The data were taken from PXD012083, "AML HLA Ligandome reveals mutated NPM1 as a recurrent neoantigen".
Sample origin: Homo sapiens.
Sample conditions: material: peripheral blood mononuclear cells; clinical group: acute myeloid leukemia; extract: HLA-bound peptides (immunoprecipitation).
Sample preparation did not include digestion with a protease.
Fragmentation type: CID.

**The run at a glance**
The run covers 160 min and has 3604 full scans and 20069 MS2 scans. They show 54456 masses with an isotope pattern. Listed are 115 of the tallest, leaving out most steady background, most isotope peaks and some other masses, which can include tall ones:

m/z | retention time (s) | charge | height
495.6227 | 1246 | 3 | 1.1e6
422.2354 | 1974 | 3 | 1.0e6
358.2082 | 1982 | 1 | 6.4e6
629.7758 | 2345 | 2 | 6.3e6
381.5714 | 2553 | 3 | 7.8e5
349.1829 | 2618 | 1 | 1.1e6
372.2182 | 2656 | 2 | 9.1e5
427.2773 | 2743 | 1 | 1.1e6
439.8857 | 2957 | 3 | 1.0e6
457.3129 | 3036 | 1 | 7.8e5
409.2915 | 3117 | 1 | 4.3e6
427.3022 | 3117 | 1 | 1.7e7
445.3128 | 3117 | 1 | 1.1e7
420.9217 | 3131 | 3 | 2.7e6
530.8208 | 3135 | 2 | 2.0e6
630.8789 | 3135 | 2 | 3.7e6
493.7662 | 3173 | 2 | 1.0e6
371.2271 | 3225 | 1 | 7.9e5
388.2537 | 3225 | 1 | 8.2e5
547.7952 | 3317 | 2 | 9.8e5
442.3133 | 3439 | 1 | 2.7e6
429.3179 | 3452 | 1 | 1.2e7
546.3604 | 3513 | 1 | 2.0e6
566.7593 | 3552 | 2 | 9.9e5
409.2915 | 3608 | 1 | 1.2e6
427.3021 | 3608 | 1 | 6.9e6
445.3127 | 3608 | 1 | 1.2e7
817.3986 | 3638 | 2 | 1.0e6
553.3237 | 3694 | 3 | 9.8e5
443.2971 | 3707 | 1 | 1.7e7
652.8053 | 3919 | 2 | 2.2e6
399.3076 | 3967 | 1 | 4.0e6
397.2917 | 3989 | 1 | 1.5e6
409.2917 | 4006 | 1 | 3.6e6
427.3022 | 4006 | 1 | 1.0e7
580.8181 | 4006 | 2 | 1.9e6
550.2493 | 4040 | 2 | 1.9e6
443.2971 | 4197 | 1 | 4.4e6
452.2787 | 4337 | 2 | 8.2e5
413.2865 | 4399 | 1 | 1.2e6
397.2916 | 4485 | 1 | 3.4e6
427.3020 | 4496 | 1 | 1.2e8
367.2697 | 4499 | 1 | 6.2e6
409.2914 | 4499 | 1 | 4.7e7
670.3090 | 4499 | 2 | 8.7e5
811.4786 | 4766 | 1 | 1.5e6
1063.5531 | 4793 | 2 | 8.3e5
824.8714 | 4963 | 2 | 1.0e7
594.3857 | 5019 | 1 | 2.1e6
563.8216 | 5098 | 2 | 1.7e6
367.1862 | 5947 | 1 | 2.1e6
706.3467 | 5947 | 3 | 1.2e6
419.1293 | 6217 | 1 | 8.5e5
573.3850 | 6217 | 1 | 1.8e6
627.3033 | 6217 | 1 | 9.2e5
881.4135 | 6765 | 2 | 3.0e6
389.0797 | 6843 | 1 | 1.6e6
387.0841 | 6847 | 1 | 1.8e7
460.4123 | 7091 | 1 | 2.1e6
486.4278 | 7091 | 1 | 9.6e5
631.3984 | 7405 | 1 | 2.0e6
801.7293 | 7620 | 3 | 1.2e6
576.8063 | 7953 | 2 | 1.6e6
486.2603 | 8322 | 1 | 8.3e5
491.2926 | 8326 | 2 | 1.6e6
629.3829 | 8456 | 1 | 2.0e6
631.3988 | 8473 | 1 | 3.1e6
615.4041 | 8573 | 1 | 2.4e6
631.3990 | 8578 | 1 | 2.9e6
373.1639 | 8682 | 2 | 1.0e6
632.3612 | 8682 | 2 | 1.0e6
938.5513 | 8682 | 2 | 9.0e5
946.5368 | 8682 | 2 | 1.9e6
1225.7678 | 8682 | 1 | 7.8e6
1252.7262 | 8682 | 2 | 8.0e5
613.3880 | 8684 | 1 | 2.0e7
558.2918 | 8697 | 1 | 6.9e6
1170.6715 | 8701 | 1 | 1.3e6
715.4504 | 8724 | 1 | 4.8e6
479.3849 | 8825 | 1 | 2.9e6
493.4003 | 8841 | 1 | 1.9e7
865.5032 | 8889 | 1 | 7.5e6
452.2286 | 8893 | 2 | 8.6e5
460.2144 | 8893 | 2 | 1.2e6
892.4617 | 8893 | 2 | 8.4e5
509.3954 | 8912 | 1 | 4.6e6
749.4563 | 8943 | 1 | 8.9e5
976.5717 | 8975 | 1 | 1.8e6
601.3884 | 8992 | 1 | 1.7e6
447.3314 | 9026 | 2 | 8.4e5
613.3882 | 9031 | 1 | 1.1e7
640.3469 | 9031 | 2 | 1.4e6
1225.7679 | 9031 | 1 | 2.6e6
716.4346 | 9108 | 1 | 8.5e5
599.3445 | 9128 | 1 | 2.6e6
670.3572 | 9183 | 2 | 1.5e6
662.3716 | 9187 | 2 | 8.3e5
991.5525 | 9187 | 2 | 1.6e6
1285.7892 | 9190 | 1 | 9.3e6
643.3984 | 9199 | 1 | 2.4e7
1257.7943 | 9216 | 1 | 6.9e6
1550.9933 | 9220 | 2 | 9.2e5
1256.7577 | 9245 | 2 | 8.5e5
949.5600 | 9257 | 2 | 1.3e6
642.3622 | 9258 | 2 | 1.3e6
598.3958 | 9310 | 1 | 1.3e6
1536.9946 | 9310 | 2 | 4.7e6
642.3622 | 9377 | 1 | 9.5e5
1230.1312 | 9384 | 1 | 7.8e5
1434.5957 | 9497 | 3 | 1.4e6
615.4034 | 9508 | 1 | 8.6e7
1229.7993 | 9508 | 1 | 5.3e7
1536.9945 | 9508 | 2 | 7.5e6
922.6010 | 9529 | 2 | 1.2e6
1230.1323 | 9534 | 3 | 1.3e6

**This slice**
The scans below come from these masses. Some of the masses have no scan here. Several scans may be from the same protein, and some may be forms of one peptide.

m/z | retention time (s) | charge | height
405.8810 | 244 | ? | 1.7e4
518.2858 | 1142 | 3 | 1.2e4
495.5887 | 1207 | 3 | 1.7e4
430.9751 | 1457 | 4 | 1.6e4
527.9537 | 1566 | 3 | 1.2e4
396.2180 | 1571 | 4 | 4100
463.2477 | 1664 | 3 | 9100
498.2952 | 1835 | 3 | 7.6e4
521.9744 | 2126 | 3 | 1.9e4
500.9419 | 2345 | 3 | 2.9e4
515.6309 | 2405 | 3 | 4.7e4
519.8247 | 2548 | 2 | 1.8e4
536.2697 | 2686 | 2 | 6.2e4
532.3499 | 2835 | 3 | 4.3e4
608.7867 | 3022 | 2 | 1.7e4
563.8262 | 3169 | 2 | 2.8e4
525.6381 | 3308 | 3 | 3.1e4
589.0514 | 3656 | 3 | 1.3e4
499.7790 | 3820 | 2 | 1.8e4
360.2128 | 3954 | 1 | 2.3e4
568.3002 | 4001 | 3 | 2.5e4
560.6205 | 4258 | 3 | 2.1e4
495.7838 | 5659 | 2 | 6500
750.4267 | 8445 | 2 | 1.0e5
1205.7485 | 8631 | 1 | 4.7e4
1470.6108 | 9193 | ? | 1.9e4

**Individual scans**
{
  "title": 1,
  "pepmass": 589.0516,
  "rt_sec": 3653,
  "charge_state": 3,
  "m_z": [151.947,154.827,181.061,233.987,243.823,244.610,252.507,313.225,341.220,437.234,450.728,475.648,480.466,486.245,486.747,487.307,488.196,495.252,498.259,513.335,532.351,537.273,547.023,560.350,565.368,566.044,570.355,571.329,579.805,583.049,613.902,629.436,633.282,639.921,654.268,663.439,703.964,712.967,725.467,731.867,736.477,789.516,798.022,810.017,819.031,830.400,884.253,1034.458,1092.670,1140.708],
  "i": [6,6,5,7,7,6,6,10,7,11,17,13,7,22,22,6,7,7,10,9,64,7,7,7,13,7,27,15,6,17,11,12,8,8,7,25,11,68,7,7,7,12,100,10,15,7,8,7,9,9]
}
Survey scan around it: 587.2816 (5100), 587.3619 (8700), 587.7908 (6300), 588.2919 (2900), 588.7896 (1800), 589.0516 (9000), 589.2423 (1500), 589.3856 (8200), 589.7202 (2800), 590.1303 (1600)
Matched peaks: 629.436: y6, 613.902: y11 2+, 663.439: y12 2+ +V, 712.967: y13 2+ +V, 798.022: y15 2+ +GI, 532.351: y15 3+, 341.220: b4, 810.017: b16 2+, 313.225: y3-H2O, 789.516: y15-NH3 2+, 560.350: b11-NH3 2+, 583.049: prec-H2O 3+
Candidate peptides:
1) AVGIVVNKQVKGKILAK	0.90
Source protein: Large ribosomal subunit protein eL21 (RPL21, P46778)

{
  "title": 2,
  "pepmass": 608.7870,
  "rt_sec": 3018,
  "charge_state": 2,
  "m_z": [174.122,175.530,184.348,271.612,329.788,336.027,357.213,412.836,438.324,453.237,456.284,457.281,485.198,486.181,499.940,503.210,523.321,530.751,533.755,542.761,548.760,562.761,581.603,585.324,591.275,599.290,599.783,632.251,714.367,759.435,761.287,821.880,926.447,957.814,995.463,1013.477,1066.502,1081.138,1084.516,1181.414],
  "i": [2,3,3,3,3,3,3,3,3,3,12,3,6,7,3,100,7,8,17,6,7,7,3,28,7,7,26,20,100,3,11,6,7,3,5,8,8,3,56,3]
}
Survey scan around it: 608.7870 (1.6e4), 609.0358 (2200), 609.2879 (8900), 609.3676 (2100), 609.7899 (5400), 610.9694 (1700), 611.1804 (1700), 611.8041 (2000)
Matched peaks: 503.210: y5, 632.251: y6 +E, 357.213: b3 +KLD, 456.284: b4 +V, 585.324: b5 +E, 714.367: b6 +E, 926.447: b8 +PD, 1013.477: b9 +S, 1084.516: b10 +A, 542.761: b10 2+, 485.198: y5-H2O, 486.181: y5-NH3, 995.463: b9-H2O, 1066.502: b10-H2O, 533.755: b10-H2O 2+, 599.783: prec-H2O 2+
Candidate peptides:
1) KLDVEEPDSAN	0.99
Source protein: Nuclear mitotic apparatus protein 1 (NUMA1, Q14980)

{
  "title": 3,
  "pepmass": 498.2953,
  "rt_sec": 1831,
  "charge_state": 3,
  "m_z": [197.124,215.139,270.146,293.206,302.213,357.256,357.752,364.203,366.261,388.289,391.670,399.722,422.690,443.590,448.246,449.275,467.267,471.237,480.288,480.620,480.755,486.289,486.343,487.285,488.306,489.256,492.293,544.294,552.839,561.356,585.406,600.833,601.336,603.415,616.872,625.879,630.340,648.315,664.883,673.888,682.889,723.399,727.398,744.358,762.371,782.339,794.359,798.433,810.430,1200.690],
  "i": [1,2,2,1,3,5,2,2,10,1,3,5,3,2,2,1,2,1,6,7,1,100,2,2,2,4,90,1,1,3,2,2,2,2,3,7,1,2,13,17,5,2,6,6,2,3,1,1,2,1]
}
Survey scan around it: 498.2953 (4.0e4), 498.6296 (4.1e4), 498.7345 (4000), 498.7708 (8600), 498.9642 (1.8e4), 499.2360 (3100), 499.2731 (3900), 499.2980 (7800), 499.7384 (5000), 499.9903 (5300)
Matched peaks: 388.289: y3 +LKK, 603.415: y5 +SK, 302.213: y5 2+, 366.261: y6 2+ +K, 561.356: y9 2+ +KFD, 625.879: y10 2+ +E, 762.371: b6, 489.256: b8 2+ +KS, 673.888: b11 2+ +KLK, 585.406: y5-H2O, 293.206: y5-H2O 2+, 357.256: y6-H2O 2+, 357.752: y6-NH3 2+, 488.306: y8-H2O 2+, 552.839: y9-NH3 2+, 616.872: y10-H2O 2+, 744.358: b6-H2O, 544.294: b9-H2O 2+, 600.833: b10-H2O 2+, 601.336: b10-NH3 2+, 664.883: b11-H2O 2+, 215.139: a2, 492.293: prec-H2O 3+
Candidate peptides:
1) EIEKFDKSKLKK	0.99
Source protein: Thymosin beta-4 (TMSB4X, P62328) (or a close relative)

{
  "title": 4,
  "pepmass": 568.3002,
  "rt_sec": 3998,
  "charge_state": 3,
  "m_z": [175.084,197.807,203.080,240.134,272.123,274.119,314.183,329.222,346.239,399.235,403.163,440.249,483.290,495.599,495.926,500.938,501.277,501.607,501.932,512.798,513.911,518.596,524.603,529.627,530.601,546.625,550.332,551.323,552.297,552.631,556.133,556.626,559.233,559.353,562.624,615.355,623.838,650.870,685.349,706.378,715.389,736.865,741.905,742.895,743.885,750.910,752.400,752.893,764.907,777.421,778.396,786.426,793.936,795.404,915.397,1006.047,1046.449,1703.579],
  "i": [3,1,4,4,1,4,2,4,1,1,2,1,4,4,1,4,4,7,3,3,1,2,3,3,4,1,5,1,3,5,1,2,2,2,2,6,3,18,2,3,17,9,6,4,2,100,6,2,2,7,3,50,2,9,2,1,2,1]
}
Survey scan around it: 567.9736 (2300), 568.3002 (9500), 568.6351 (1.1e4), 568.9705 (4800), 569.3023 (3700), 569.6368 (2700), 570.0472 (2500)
Matched peaks: 329.222: y6 2+, 615.355: y11 2+, 650.870: y12 2+ +A, 715.389: y13 2+ +E, 750.910: y14 2+ +A, 500.938: y14 3+, 786.426: y15 2+ +A, 274.119: b3 +MAA, 403.163: b4 +E, 1046.449: b10, 736.865: b14 2+, 706.378: y13-H2O 2+, 741.905: y14-H2O 2+, 777.421: y15-H2O 2+, 562.624: prec-NH3 3+, 272.123: internal AAE, 501.277: y14 3+ M+1, 501.607: y14 3+ M+2
Candidate peptides:
1) MAAEAEASREARAKVI	0.90
Source protein: Stomatin (STOM, P27105)

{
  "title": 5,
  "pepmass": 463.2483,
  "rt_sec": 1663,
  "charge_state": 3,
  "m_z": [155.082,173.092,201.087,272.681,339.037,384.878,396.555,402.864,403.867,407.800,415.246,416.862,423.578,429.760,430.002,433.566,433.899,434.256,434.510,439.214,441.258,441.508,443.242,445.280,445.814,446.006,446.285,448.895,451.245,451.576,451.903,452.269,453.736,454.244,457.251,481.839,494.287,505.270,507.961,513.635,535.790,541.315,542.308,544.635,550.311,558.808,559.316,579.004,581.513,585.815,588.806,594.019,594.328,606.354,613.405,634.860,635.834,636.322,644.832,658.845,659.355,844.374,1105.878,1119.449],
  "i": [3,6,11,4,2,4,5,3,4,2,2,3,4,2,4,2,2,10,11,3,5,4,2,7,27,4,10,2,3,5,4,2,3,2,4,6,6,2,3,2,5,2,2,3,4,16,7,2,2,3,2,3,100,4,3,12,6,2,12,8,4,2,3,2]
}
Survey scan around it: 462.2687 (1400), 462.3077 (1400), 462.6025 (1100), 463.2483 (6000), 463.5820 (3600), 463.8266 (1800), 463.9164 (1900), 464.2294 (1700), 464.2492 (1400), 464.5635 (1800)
Matched peaks: 272.681: y5 2+, 415.246: y7 2+ +RE, 494.287: y9 2+ +AS, 558.808: y10 2+ +E, 594.328: y11 2+ +A, 396.555: y11 3+, 658.845: y12 2+ +E, 201.087: b2 +AE, 844.374: b8, 635.834: b12 2+, 585.815: y11-NH3 2+, 173.092: a2, 457.251: prec-H2O 3+
Candidate peptides:
1) AEAEASREARAKV	0.99
Source protein: Stomatin (STOM, P27105)

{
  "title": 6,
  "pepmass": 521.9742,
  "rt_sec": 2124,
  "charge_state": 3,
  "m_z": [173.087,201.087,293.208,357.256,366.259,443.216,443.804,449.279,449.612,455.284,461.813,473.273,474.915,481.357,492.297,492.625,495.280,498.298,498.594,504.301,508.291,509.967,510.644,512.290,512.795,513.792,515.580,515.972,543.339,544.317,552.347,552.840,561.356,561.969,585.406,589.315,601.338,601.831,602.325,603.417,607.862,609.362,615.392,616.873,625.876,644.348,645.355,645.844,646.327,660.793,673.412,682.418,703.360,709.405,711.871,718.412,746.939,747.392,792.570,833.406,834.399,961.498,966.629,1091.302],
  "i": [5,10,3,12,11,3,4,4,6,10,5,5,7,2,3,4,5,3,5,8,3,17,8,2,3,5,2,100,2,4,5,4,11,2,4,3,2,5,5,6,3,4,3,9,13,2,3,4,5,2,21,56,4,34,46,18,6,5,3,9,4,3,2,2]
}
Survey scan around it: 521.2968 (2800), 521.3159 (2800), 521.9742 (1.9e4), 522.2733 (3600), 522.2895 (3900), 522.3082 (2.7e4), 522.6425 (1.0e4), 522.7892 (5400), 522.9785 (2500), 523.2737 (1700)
Compared with scan 3, this peptide measures about 71.04 Da heavier. Shared peaks include that scan's y5, y6 2+, y9 2+ and y10 2+. Moved by the same mass, divided by the ion's charge: that scan's b6 to 833.406 (b7 here), b11 2+ to 709.405 (b12 2+ here).
Matched peaks: 603.417: y5, 366.259: y6 2+ +K, 561.356: y9 2+ +KFD, 625.876: y10 2+ +E, 682.418: y11 2+ +I, 455.284: y11 3+, 746.939: y12 2+ +E, 498.298: y12 3+, 201.087: b2 +AE, 443.216: b4 +IE, 833.406: b7 +KFD, 961.498: b8 +K, 645.355: b11 2+ +SKL, 709.405: b12 2+ +K, 585.406: y5-H2O, 293.208: y5-H2O 2+, 357.256: y6-H2O 2+, 552.347: y9-H2O 2+, 552.840: y9-NH3 2+, 616.873: y10-H2O 2+, 673.412: y11-H2O 2+, 515.972: prec-H2O 3+
Candidate peptides:
1) AEIEKFDKSKLKK	0.99
Source protein: Thymosin beta-4 (TMSB4X, P62328) (or a close relative)

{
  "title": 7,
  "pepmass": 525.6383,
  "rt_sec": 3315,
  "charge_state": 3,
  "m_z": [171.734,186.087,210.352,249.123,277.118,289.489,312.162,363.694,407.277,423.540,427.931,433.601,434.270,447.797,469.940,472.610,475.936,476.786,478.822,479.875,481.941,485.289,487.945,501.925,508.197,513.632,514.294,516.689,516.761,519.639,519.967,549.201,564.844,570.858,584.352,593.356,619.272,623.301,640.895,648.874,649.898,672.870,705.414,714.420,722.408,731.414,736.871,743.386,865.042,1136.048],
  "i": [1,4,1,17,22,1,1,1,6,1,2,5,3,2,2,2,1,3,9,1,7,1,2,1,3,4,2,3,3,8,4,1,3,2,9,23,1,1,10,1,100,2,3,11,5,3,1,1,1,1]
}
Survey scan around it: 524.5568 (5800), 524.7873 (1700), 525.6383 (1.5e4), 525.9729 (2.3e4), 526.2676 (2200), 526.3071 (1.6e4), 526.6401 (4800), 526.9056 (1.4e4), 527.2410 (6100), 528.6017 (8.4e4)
Matched peaks: 478.822: y8 2+, 564.844: y10 2+ +GD, 593.356: y11 2+ +G, 649.898: y12 2+ +L, 433.601: y12 3+, 714.420: y13 2+ +E, 277.118: b2 +FE, 619.272: b6, 672.870: b12 2+, 722.408: b13 2+ +V, 584.352: y11-H2O 2+, 640.895: y12-H2O 2+, 705.414: y13-H2O 2+, 249.123: a2, 519.639: prec-H2O 3+, 519.967: prec-NH3 3+, 186.087: internal GQ
Candidate peptides:
1) FELGGDKKRKGQVI	0.99
Source protein: Large ribosomal subunit protein eL42 (RPL36A, P83881) (or a close relative)

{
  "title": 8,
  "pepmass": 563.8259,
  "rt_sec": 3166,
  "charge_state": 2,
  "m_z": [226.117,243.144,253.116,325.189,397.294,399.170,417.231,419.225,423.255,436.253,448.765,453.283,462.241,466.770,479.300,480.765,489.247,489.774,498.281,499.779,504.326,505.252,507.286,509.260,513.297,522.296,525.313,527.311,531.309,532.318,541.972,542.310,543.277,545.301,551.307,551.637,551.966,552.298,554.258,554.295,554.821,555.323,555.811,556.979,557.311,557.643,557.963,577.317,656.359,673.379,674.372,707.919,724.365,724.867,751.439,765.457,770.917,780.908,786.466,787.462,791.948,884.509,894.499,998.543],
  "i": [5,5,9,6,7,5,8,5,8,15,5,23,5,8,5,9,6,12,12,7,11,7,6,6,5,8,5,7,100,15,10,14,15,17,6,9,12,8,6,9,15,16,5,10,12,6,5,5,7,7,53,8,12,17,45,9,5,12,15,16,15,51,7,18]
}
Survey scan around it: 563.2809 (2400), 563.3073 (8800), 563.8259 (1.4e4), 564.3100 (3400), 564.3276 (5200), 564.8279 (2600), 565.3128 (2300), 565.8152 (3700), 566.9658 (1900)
Matched peaks: 577.317: y5, 674.372: y6 +P, 787.462: y7 +L, 884.509: y8 +P, 998.543: y9 +N, 499.779: y9 2+, 243.144: b2 +KN, 453.283: b4 +PL, 765.457: b7 +PSK, 894.499: b8 +E, 498.281: b9 2+ +T, 656.359: y6-H2O, 226.117: b2-NH3, 436.253: b4-NH3, 532.318: b5-H2O, 489.774: b9-NH3 2+, 554.821: prec-H2O 2+, 555.323: prec-NH3 2+, 325.189: internal NPL, 543.277: internal PSKET
Candidate peptides:
1) KNPLPSKETI	0.99
Source protein: Thymosin beta-4 (TMSB4X, P62328)

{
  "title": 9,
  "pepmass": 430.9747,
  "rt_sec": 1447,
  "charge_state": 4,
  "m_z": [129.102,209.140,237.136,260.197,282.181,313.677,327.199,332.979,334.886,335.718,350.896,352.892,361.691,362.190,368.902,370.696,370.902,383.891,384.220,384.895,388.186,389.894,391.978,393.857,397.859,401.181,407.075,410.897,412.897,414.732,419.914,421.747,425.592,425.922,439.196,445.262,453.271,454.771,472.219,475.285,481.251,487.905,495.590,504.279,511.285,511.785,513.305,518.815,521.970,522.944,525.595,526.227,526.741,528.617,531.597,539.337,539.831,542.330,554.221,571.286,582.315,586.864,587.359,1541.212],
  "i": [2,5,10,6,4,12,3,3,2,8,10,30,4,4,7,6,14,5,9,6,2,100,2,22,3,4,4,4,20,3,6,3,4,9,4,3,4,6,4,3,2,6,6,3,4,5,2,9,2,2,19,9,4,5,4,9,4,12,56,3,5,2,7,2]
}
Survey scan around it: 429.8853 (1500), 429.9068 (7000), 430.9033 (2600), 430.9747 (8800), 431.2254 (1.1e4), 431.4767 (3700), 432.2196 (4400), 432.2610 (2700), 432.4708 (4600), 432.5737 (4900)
Matched peaks: 260.197: y2 +LK, 542.330: y5 +NPA, 335.718: y6 2+ +K, 454.771: y8 2+ +TH, 518.815: y9 2+ +K, 389.894: y10 3+ +M, 495.590: y13 3+ +SDD, 528.617: y14 3+ +V, 237.136: b2 +HV, 439.196: b4 +SD, 554.221: b5 +D, 526.227: b9 2+, 393.857: b10 3+ +K, 487.905: b13 3+ +NPA, 525.595: b14 3+ +L, 129.102: y1-H2O, 327.199: y6-NH3 2+, 209.140: a2, 282.181: internal PAL, 481.251: internal THKN
Candidate peptides:
1) HVSDDMKTHKNPALK	0.99
Source protein: Adenylyl cyclase-associated protein 1 (CAP1, Q01518)

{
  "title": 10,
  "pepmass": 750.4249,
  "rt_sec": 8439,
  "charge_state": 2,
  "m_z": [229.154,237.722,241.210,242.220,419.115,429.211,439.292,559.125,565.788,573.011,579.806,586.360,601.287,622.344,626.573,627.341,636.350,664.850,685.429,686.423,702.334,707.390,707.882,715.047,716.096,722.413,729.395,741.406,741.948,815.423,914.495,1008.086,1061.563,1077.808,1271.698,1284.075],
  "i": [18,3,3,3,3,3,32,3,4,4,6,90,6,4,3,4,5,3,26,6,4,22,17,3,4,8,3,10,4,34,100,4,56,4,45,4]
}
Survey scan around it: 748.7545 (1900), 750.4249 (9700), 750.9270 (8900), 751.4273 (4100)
Matched peaks: 229.154: y2 +PI, 439.292: y4 +PL, 586.360: y5 +F, 685.429: y6 +V, 601.287: b6, 702.334: b7 +T, 815.423: b8 +I, 914.495: b9 +V, 1061.563: b10 +F, 579.806: b11 2+ +P, 1271.698: b12 +L, 636.350: b12 2+, 627.341: b12-H2O 2+
Candidate peptides:
1) AAEKNSTIVFPLPI	0.99
Source protein: Stomatin (STOM, P27105)

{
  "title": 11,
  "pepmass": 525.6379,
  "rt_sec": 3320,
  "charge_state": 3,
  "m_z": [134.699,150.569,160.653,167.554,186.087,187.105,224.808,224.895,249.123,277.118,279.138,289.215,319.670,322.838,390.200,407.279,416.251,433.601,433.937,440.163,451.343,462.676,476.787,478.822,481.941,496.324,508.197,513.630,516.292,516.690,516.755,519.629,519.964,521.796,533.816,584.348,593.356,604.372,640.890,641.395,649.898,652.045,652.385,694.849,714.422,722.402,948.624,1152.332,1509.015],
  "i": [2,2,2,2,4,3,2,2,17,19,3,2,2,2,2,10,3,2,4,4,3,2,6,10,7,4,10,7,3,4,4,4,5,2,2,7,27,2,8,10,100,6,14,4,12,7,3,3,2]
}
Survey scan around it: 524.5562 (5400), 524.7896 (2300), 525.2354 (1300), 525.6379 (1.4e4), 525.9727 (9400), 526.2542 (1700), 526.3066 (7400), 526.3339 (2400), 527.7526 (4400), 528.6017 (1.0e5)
Same precursor as scan 7 and at about the same time. Recurring here: that scan's b2, b13 2+, y8 2+, y11 2+, y12 2+, y12 3+ and y13 2+.
Matched peaks: 416.251: y4, 478.822: y8 2+, 593.356: y11 2+ +GGD, 649.898: y12 2+ +L, 433.601: y12 3+, 714.422: y13 2+ +E, 277.118: b2 +FE, 390.200: b3 +L, 516.292: b9 2+, 722.402: b13 2+, 584.348: y11-H2O 2+, 640.890: y12-H2O 2+, 641.395: y12-NH3 2+, 249.123: a2, 519.629: prec-H2O 3+, 519.964: prec-NH3 3+, 186.087: internal GQ
Candidate peptides:
1) FELGGDKKRKGQVI	0.99
Source protein: Large ribosomal subunit protein eL42 (RPL36A, P83881) (or a close relative)

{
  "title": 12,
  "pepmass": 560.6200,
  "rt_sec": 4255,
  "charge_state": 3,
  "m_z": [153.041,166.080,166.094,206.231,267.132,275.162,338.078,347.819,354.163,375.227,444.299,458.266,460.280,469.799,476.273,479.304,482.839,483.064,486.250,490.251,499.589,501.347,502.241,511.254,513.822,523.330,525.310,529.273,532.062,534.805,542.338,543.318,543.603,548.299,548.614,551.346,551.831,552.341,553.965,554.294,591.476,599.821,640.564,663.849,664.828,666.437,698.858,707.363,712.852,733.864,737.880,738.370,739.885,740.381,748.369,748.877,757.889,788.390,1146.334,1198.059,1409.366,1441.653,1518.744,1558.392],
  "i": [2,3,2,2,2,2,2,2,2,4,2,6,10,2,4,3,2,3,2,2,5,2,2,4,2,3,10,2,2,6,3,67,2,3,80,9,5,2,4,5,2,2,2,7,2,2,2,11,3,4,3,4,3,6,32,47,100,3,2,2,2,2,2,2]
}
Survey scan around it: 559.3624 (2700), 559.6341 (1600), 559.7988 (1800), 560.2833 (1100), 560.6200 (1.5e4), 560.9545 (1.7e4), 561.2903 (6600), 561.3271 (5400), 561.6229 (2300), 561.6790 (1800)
Matched peaks: 267.132: y2 +TF, 354.163: y3 +S, 712.852: y12 2+, 748.369: y13 2+ +A, 534.805: b10 2+, 663.849: b12 2+ +EE, 707.363: b13 2+ +S, 757.889: b14 2+ +T, 698.858: b13-NH3 2+, 748.877: b14-H2O 2+
Candidate peptides:
1) AIAAKEKDIQEESTF	0.90
Source protein: Leucine-rich PPR motif-containing protein, mitochondrial (LRPPRC, P42704)

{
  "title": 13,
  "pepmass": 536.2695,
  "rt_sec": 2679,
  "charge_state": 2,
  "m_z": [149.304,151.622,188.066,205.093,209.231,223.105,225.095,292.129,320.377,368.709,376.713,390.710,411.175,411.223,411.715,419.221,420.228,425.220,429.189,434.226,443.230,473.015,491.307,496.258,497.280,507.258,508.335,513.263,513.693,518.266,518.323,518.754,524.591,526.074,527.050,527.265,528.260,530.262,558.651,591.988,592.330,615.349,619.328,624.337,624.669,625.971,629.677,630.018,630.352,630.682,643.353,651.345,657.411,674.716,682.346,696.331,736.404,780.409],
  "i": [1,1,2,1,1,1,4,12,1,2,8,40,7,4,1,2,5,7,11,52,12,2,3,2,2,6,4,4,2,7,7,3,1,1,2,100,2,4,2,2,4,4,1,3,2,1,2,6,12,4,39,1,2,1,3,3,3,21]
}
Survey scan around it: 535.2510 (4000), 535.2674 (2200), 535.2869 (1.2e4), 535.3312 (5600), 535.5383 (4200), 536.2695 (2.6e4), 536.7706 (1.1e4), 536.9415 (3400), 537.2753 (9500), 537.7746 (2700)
Matched peaks: 292.129: y2 +SW, 429.189: y3 +H, 643.353: b6, 780.409: b7 +H, 390.710: b7 2+, 434.226: b8 2+ +S, 411.175: y3-H2O, 425.220: b8-H2O 2+, 527.265: prec-H2O 2+
Candidate peptides:
1) RSQSAIHSW	0.90
Source protein: Mediator of RNA polymerase II transcription subunit 12-like protein (MED12L, Q86YW9)

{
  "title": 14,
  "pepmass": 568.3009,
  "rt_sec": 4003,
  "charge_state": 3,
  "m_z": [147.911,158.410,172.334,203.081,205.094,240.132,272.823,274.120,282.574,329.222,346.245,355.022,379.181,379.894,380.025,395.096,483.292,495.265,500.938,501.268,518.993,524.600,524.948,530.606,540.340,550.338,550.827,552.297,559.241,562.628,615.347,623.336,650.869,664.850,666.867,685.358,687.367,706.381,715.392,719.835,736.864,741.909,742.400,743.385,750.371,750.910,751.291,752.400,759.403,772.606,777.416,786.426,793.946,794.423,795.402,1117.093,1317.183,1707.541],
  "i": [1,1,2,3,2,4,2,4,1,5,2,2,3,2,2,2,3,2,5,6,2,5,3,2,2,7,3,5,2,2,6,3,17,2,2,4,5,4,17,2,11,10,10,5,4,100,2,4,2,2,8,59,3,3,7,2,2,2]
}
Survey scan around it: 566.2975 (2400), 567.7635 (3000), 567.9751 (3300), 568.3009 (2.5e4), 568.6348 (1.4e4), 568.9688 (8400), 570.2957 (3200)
The same precursor as scan 4 and at about the same time. Recurring here: that scan's b14 2+, y6 2+, y11 2+, y12 2+, y13 2+, y14 2+, y14 3+ and y15 2+.
Matched peaks: 329.222: y6 2+, 550.827: y10 2+, 615.347: y11 2+ +E, 650.869: y12 2+ +A, 715.392: y13 2+ +E, 750.910: y14 2+ +A, 500.938: y14 3+, 786.426: y15 2+ +A, 203.081: b2 +MA, 274.120: b3 +A, 559.241: b11 2+, 736.864: b14 2+ +RAK, 706.381: y13-H2O 2+, 741.909: y14-H2O 2+, 742.400: y14-NH3 2+, 777.416: y15-H2O 2+, 562.628: prec-NH3 3+, 501.268: y14 3+ M+1
Candidate peptides:
1) MAAEAEASREARAKVI	0.99
Source protein: Stomatin (STOM, P27105)

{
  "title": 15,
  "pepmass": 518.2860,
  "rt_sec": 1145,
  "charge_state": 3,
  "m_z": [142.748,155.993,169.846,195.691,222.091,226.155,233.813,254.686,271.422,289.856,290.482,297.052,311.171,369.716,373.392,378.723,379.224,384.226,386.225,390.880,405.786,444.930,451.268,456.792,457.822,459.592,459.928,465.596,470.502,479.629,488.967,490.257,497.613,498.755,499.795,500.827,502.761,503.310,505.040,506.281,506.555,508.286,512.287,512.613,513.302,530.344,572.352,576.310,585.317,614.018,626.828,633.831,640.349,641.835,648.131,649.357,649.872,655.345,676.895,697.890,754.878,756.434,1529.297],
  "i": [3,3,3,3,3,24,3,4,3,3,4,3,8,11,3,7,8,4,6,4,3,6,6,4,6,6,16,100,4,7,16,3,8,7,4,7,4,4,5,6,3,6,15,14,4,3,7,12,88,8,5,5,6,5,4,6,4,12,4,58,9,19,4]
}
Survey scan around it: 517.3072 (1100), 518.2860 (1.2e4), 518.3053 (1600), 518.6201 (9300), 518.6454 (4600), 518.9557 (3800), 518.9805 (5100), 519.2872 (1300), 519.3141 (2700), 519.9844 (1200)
Matched peaks: 572.352: y5, 756.434: y7 +PS, 378.723: y7 2+, 585.317: y11 2+, 649.357: y12 2+ +K, 697.890: y13 2+ +P, 465.596: y13 3+, 384.226: b4, 369.716: y7-H2O 2+, 576.310: y11-H2O 2+, 512.287: prec-H2O 3+, 512.613: prec-NH3 3+, 451.268: internal PKPQ
Candidate peptides:
1) SAPKPQTSPSPKRAT	0.90
Source protein: Adenylyl cyclase-associated protein 1 (CAP1, Q01518)

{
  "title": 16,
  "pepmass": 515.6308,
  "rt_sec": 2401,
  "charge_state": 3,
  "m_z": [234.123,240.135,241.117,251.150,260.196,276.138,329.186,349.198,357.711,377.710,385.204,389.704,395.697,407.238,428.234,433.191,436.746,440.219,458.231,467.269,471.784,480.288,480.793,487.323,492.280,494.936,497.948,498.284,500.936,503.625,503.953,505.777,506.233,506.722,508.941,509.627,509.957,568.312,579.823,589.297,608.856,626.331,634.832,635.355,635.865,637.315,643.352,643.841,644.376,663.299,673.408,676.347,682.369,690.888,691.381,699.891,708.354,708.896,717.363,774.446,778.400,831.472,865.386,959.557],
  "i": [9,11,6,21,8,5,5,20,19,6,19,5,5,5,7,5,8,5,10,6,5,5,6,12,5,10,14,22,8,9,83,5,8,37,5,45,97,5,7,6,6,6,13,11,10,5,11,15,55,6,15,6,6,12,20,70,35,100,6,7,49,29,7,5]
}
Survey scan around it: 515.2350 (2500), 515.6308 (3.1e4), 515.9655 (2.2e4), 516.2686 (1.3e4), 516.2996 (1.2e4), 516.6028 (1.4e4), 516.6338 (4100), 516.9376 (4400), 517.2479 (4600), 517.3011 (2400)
Matched peaks: 260.196: y2 +LK, 487.323: y4 +VQ, 673.408: y5 +W, 774.446: y6 +T, 831.472: y7 +G, 480.288: y8 2+ +K, 608.856: y10 2+ +KE, 644.376: y11 2+ +A, 708.896: y12 2+ +E, 329.186: b3 +KEA, 357.711: b6 2+ +KEK, 436.746: b8 2+ +GT, 643.352: b11 2+ +WVQ, 699.891: b12 2+ +L, 407.238: y7-H2O 2+, 635.865: y11-NH3 2+, 240.135: b2-H2O, 241.117: b2-NH3, 568.312: b5-H2O, 349.198: b6-NH3 2+, 377.710: b7-NH3 2+, 428.234: b8-NH3 2+, 634.832: b11-NH3 2+, 690.888: b12-H2O 2+, 691.381: b12-NH3 2+, 509.627: prec-H2O 3+, 509.957: prec-NH3 3+, 480.793: y8 2+ M+1
Candidate peptides:
1) KEAKEKGTWVQLK	0.99
Source protein: Large ribosomal subunit protein eL21 (RPL21, P46778)

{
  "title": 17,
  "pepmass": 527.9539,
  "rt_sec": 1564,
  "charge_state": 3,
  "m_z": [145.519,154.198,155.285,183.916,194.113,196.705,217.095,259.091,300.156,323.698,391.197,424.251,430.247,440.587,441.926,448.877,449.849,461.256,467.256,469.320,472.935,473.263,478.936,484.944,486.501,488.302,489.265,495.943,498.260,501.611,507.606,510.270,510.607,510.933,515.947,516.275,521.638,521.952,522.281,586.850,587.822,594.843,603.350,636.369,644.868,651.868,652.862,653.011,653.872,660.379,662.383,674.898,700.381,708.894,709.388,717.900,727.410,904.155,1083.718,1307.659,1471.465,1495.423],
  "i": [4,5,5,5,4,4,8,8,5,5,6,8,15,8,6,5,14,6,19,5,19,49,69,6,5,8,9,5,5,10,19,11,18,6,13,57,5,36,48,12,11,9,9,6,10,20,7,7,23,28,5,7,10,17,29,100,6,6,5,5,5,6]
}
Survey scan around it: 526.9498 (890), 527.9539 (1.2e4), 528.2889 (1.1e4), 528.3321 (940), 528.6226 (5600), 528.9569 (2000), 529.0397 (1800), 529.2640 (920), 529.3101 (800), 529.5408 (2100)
Matched peaks: 660.379: y11 2+, 440.587: y11 3+, 391.197: b3 +FDK, 424.251: b7 2+, 488.302: b8 2+ +K, 603.350: b10 2+ +TE, 653.872: b11 2+ +T, 717.900: b12 2+ +Q, 259.091: y2-NH3, 587.822: y10-NH3 2+, 651.868: y11-NH3 2+, 644.868: b11-H2O 2+, 708.894: b12-H2O 2+, 709.388: b12-NH3 2+, 521.952: prec-H2O 3+, 522.281: prec-NH3 3+
Candidate peptides:
1) FDKSKLKKTETQE	0.99
Source protein: Thymosin beta-4 (TMSB4X, P62328) (or a close relative)

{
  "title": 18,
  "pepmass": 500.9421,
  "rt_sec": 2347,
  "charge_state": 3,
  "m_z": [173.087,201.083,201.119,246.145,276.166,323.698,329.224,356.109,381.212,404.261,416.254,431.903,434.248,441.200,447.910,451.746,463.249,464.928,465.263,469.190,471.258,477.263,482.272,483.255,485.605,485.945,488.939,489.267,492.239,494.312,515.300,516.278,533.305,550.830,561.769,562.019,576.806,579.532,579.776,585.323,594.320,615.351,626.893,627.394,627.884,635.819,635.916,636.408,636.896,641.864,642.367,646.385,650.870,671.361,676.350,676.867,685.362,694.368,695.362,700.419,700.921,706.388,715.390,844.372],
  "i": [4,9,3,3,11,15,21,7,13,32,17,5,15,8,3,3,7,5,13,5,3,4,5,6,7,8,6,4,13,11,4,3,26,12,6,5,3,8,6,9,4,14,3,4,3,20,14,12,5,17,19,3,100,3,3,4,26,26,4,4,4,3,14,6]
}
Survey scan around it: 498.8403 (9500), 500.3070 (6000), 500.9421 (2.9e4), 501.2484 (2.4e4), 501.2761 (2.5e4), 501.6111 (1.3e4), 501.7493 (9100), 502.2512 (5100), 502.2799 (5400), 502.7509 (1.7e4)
Against scan 5, the neutral mass is about 113.08 Da heavier. Shared peaks include scan 5's b8. Moved by the same mass, divided by the ion's charge: that scan's y5 2+ to 329.224 (y6 2+ here), y9 2+ to 550.830 (y10 2+ here), y10 2+ to 615.351 (y11 2+ here), y11 2+ to 650.870 (y12 2+ here), y11 3+ to 434.248 (y12 3+ here).
Matched peaks: 329.224: y6 2+, 550.830: y10 2+, 615.351: y11 2+ +E, 650.870: y12 2+ +A, 434.248: y12 3+, 715.390: y13 2+ +E, 477.263: y13 3+, 844.372: b8, 685.362: b13 2+, 641.864: y12-H2O 2+, 706.388: y13-H2O 2+, 676.350: b13-H2O 2+, 642.367: y12-H2O 2+ M+1
Candidate peptides:
1) AEAEASREARAKVI	0.99
Source protein: Stomatin (STOM, P27105)

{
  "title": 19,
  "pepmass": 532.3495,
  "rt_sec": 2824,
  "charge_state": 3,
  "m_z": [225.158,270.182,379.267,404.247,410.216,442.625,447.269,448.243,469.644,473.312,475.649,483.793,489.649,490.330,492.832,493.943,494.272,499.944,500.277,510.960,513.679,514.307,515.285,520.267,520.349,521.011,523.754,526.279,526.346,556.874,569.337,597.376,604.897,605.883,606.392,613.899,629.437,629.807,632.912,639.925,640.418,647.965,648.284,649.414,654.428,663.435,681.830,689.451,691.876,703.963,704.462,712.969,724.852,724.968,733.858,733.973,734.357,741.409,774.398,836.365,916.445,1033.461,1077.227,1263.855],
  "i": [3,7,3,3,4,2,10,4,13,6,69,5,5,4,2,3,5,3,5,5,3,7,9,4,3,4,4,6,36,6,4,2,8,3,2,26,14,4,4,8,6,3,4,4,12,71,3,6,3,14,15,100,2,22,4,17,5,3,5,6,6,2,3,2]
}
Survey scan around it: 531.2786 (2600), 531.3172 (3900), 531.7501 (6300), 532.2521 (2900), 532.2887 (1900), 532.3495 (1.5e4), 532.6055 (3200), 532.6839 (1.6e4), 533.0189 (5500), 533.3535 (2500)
Against scan 1, the neutral mass is about 170.11 Da lighter. Recurring here: that scan's y6, y11 2+, y12 2+ and y13 2+. Shifted by that mass, divided by the ion's charge: that scan's b16 2+ to 724.968 (b14 2+ here), y15 3+ to 475.649 (y13 3+ here).
Matched peaks: 629.437: y6, 379.267: y7 2+ +K, 492.832: y9 2+ +QV, 556.874: y10 2+ +K, 613.899: y11 2+ +N, 663.435: y12 2+ +V, 442.625: y12 3+, 712.969: y13 2+ +V, 475.649: y13 3+, 270.182: b3 +GIV, 632.912: b12 2+, 689.451: b13 2+ +L, 724.968: b14 2+ +A, 704.462: y13-NH3 2+, 526.346: prec-H2O 3+
Candidate peptides:
1) GIVVNKQVKGKILAK	0.99
Source protein: Large ribosomal subunit protein eL21 (RPL21, P46778)

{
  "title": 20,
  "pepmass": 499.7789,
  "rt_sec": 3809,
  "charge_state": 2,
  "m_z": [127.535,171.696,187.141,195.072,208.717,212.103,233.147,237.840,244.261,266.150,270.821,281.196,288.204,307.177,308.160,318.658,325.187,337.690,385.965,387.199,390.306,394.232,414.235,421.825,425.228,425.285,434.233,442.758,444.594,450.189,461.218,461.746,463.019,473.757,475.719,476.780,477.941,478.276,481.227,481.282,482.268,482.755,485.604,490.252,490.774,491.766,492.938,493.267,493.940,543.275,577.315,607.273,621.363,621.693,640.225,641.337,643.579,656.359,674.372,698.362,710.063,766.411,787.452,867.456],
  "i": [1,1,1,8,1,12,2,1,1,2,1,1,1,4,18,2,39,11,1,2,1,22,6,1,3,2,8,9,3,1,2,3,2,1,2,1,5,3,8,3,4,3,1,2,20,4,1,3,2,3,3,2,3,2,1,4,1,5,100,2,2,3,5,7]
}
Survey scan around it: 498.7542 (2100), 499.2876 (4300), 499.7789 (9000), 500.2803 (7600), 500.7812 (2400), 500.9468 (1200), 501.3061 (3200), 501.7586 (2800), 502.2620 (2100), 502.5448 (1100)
Compared with scan 8, this peptide measures about 128.09 Da lighter. The peaks in common include that scan's y5, y6 and y7. Shifted by that mass, divided by the ion's charge: that scan's b4 to 325.187 (b3 here), b8 to 766.411 (b7 here), b9 2+ to 434.233 (b8 2+ here).
Matched peaks: 233.147: y2 +TI, 577.315: y5 +SKE, 674.372: y6 +P, 337.690: y6 2+, 787.452: y7 +L, 394.232: y7 2+, 442.758: y8 2+ +P, 212.103: b2 +NP, 325.187: b3 +L, 766.411: b7, 867.456: b8 +T, 434.233: b8 2+, 656.359: y6-H2O, 307.177: b3-H2O, 308.160: b3-NH3, 425.228: b8-H2O 2+, 490.774: prec-H2O 2+, 543.275: internal PSKET
Candidate peptides:
1) NPLPSKETI	0.99
Source protein: Thymosin beta-4 (TMSB4X, P62328)

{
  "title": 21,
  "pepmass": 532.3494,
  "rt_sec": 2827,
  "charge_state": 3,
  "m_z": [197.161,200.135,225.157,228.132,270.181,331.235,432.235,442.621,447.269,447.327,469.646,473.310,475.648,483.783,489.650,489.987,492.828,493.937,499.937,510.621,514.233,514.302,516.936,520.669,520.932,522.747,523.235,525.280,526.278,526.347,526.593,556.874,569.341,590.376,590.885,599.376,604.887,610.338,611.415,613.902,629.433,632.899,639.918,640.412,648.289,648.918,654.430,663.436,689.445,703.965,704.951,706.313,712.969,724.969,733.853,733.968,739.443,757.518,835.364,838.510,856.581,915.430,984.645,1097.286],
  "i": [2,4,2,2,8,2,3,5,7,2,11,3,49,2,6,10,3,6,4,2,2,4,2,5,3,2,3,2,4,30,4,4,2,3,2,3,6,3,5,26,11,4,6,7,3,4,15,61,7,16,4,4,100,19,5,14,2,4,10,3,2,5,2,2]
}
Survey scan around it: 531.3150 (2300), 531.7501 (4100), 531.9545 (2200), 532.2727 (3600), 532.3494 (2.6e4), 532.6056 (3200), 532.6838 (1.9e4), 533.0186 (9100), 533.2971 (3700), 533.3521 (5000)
The same precursor as scan 19 and at about the same time. Recurring here: that scan's y6, y9 2+, y10 2+, y11 2+, y12 2+, y12 3+, y13 2+ and y13 3+.
Matched peaks: 331.235: y3 +LAK, 629.433: y6 +GKI, 757.518: y7 +K, 856.581: y8 +V, 984.645: y9 +Q, 492.828: y9 2+, 556.874: y10 2+ +K, 613.902: y11 2+ +N, 663.436: y12 2+ +V, 442.621: y12 3+, 712.969: y13 2+ +V, 475.648: y13 3+, 270.181: b3 +GIV, 739.443: b7, 838.510: b8 +V, 632.899: b12 2+, 689.445: b13 2+ +L, 724.969: b14 2+ +A, 526.347: prec-H2O 3+, 228.132: internal QV
Candidate peptides:
1) GIVVNKQVKGKILAK	0.99
Source protein: Large ribosomal subunit protein eL21 (RPL21, P46778)

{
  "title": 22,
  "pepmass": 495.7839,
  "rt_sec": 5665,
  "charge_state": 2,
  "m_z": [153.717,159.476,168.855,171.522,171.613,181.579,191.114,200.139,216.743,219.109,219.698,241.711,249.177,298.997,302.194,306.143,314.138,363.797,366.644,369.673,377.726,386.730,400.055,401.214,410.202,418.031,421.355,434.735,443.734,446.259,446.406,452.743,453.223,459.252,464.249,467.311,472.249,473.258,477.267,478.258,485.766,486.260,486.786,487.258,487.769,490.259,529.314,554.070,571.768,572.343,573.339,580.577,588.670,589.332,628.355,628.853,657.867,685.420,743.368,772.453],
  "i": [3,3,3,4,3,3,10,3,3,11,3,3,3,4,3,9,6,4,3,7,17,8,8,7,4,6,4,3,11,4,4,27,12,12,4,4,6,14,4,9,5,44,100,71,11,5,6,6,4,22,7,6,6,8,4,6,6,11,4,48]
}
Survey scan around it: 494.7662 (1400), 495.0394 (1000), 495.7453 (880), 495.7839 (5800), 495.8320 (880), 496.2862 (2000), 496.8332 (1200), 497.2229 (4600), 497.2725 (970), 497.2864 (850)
Matched peaks: 459.252: y4, 572.343: y5 +L, 685.420: y6 +I, 772.453: y7 +S, 386.730: y7 2+, 219.109: b2 +AF, 306.143: b3 +S, 377.726: y7-H2O 2+, 401.214: b4-H2O, 191.114: a2
Candidate peptides:
1) AFSILNTPK	0.90
Source protein: Nuclear mitotic apparatus protein 1 (NUMA1, Q14980)

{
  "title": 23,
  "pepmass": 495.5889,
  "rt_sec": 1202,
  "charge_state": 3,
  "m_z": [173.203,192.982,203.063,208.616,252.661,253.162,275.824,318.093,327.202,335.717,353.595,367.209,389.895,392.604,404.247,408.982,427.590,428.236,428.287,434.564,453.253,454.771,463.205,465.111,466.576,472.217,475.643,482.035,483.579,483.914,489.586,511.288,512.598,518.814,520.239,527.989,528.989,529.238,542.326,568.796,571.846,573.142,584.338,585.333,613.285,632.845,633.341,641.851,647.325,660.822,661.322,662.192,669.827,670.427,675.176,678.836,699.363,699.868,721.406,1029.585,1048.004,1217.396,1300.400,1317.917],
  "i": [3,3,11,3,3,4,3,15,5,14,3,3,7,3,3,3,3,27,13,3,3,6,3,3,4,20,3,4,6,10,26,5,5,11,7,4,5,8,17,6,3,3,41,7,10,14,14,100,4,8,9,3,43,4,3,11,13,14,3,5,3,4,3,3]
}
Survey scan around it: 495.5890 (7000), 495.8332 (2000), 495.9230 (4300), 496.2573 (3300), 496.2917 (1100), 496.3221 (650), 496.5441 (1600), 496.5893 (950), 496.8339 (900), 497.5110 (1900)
Against scan 9, the neutral mass is about 236.12 Da lighter. Recurring here: scan 9's y5, y6 2+, y8 2+, y9 2+ and y10 3+. Moved by the same mass: scan 9's b5 to 318.093 (b3 here).
Matched peaks: 428.287: y4, 542.326: y5 +N, 670.427: y6 +K, 335.717: y6 2+, 404.247: y7 2+ +H, 454.771: y8 2+ +T, 518.814: y9 2+ +K, 584.338: y10 2+ +M, 389.895: y10 3+, 641.851: y11 2+ +D, 428.236: y11 3+, 699.363: y12 2+ +D, 466.576: y12 3+, 203.063: b2 +SD, 318.093: b3 +D, 472.217: b8 2+, 529.238: b9 2+ +N, 613.285: b11 2+ +PA, 669.827: b12 2+ +L, 327.202: y6-NH3 2+, 632.845: y11-H2O 2+, 633.341: y11-NH3 2+, 463.205: b8-H2O 2+, 520.239: b9-H2O 2+, 660.822: b12-H2O 2+, 661.322: b12-NH3 2+, 489.586: prec-H2O 3+, 367.209: internal KTH, 699.868: y12 2+ M+1
Candidate peptides:
1) SDDMKTHKNPALK	0.99
Source protein: Adenylyl cyclase-associated protein 1 (CAP1, Q01518)

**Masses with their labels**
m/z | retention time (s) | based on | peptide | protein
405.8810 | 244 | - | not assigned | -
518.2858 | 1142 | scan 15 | SAPKPQTSPSPKRAT | CAP1
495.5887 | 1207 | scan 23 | SDDMKTHKNPALK | CAP1
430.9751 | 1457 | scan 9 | HVSDDMKTHKNPALK | CAP1
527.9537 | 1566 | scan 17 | FDKSKLKKTETQE | TMSB4X (or a close relative)
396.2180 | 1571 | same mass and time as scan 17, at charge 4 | FDKSKLKKTETQE | TMSB4X (or a close relative)
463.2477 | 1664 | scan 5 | AEAEASREARAKV | STOM
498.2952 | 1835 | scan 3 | EIEKFDKSKLKK | TMSB4X (or a close relative)
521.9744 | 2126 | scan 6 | AEIEKFDKSKLKK | TMSB4X (or a close relative)
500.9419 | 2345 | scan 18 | AEAEASREARAKVI | STOM
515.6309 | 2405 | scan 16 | KEAKEKGTWVQLK | RPL21
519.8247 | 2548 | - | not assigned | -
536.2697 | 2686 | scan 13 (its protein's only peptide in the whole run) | RSQSAIHSW | MED12L (rests on one peptide)
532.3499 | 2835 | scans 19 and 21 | GIVVNKQVKGKILAK | RPL21
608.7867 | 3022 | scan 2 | KLDVEEPDSAN | NUMA1
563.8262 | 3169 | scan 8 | KNPLPSKETI | TMSB4X
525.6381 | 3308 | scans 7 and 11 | FELGGDKKRKGQVI | RPL36A (or a close relative)
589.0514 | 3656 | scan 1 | AVGIVVNKQVKGKILAK | RPL21
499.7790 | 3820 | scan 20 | NPLPSKETI | TMSB4X
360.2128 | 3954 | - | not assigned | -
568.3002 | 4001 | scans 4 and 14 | MAAEAEASREARAKVI | STOM
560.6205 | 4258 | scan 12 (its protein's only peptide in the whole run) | AIAAKEKDIQEESTF | LRPPRC (rests on one peptide)
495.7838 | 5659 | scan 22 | AFSILNTPK | NUMA1
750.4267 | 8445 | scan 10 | AAEKNSTIVFPLPI | STOM
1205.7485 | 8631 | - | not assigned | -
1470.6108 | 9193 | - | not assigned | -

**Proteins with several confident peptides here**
- Scans 1, 16, 19 and 21: 3 peptides of Large ribosomal subunit protein eL21 (RPL21, P46778). These scans cover residues 71-87 and 117-129 of its 160 residues.
- Scans 2 and 22: 2 peptides of Nuclear mitotic apparatus protein 1 (NUMA1, Q14980). These scans cover residues 1822-1832 and 2049-2057 of its 2115 residues.
- Scans 3, 6, 8, 17 and 20: 5 peptides of Thymosin beta-4 (TMSB4X, P62328). These scans cover residues 8-35 of its 44 residues. 3 of the peptides could also come from a close relative.
- Scans 4, 5, 10, 14 and 18: 4 peptides of Stomatin (STOM, P27105). These scans cover residues 207-222 and 260-273 of its 288 residues.
- Scans 9, 15 and 23: 3 peptides of Adenylyl cyclase-associated protein 1 (CAP1, Q01518). These scans cover residues 273-287 and 301-315 of its 475 residues.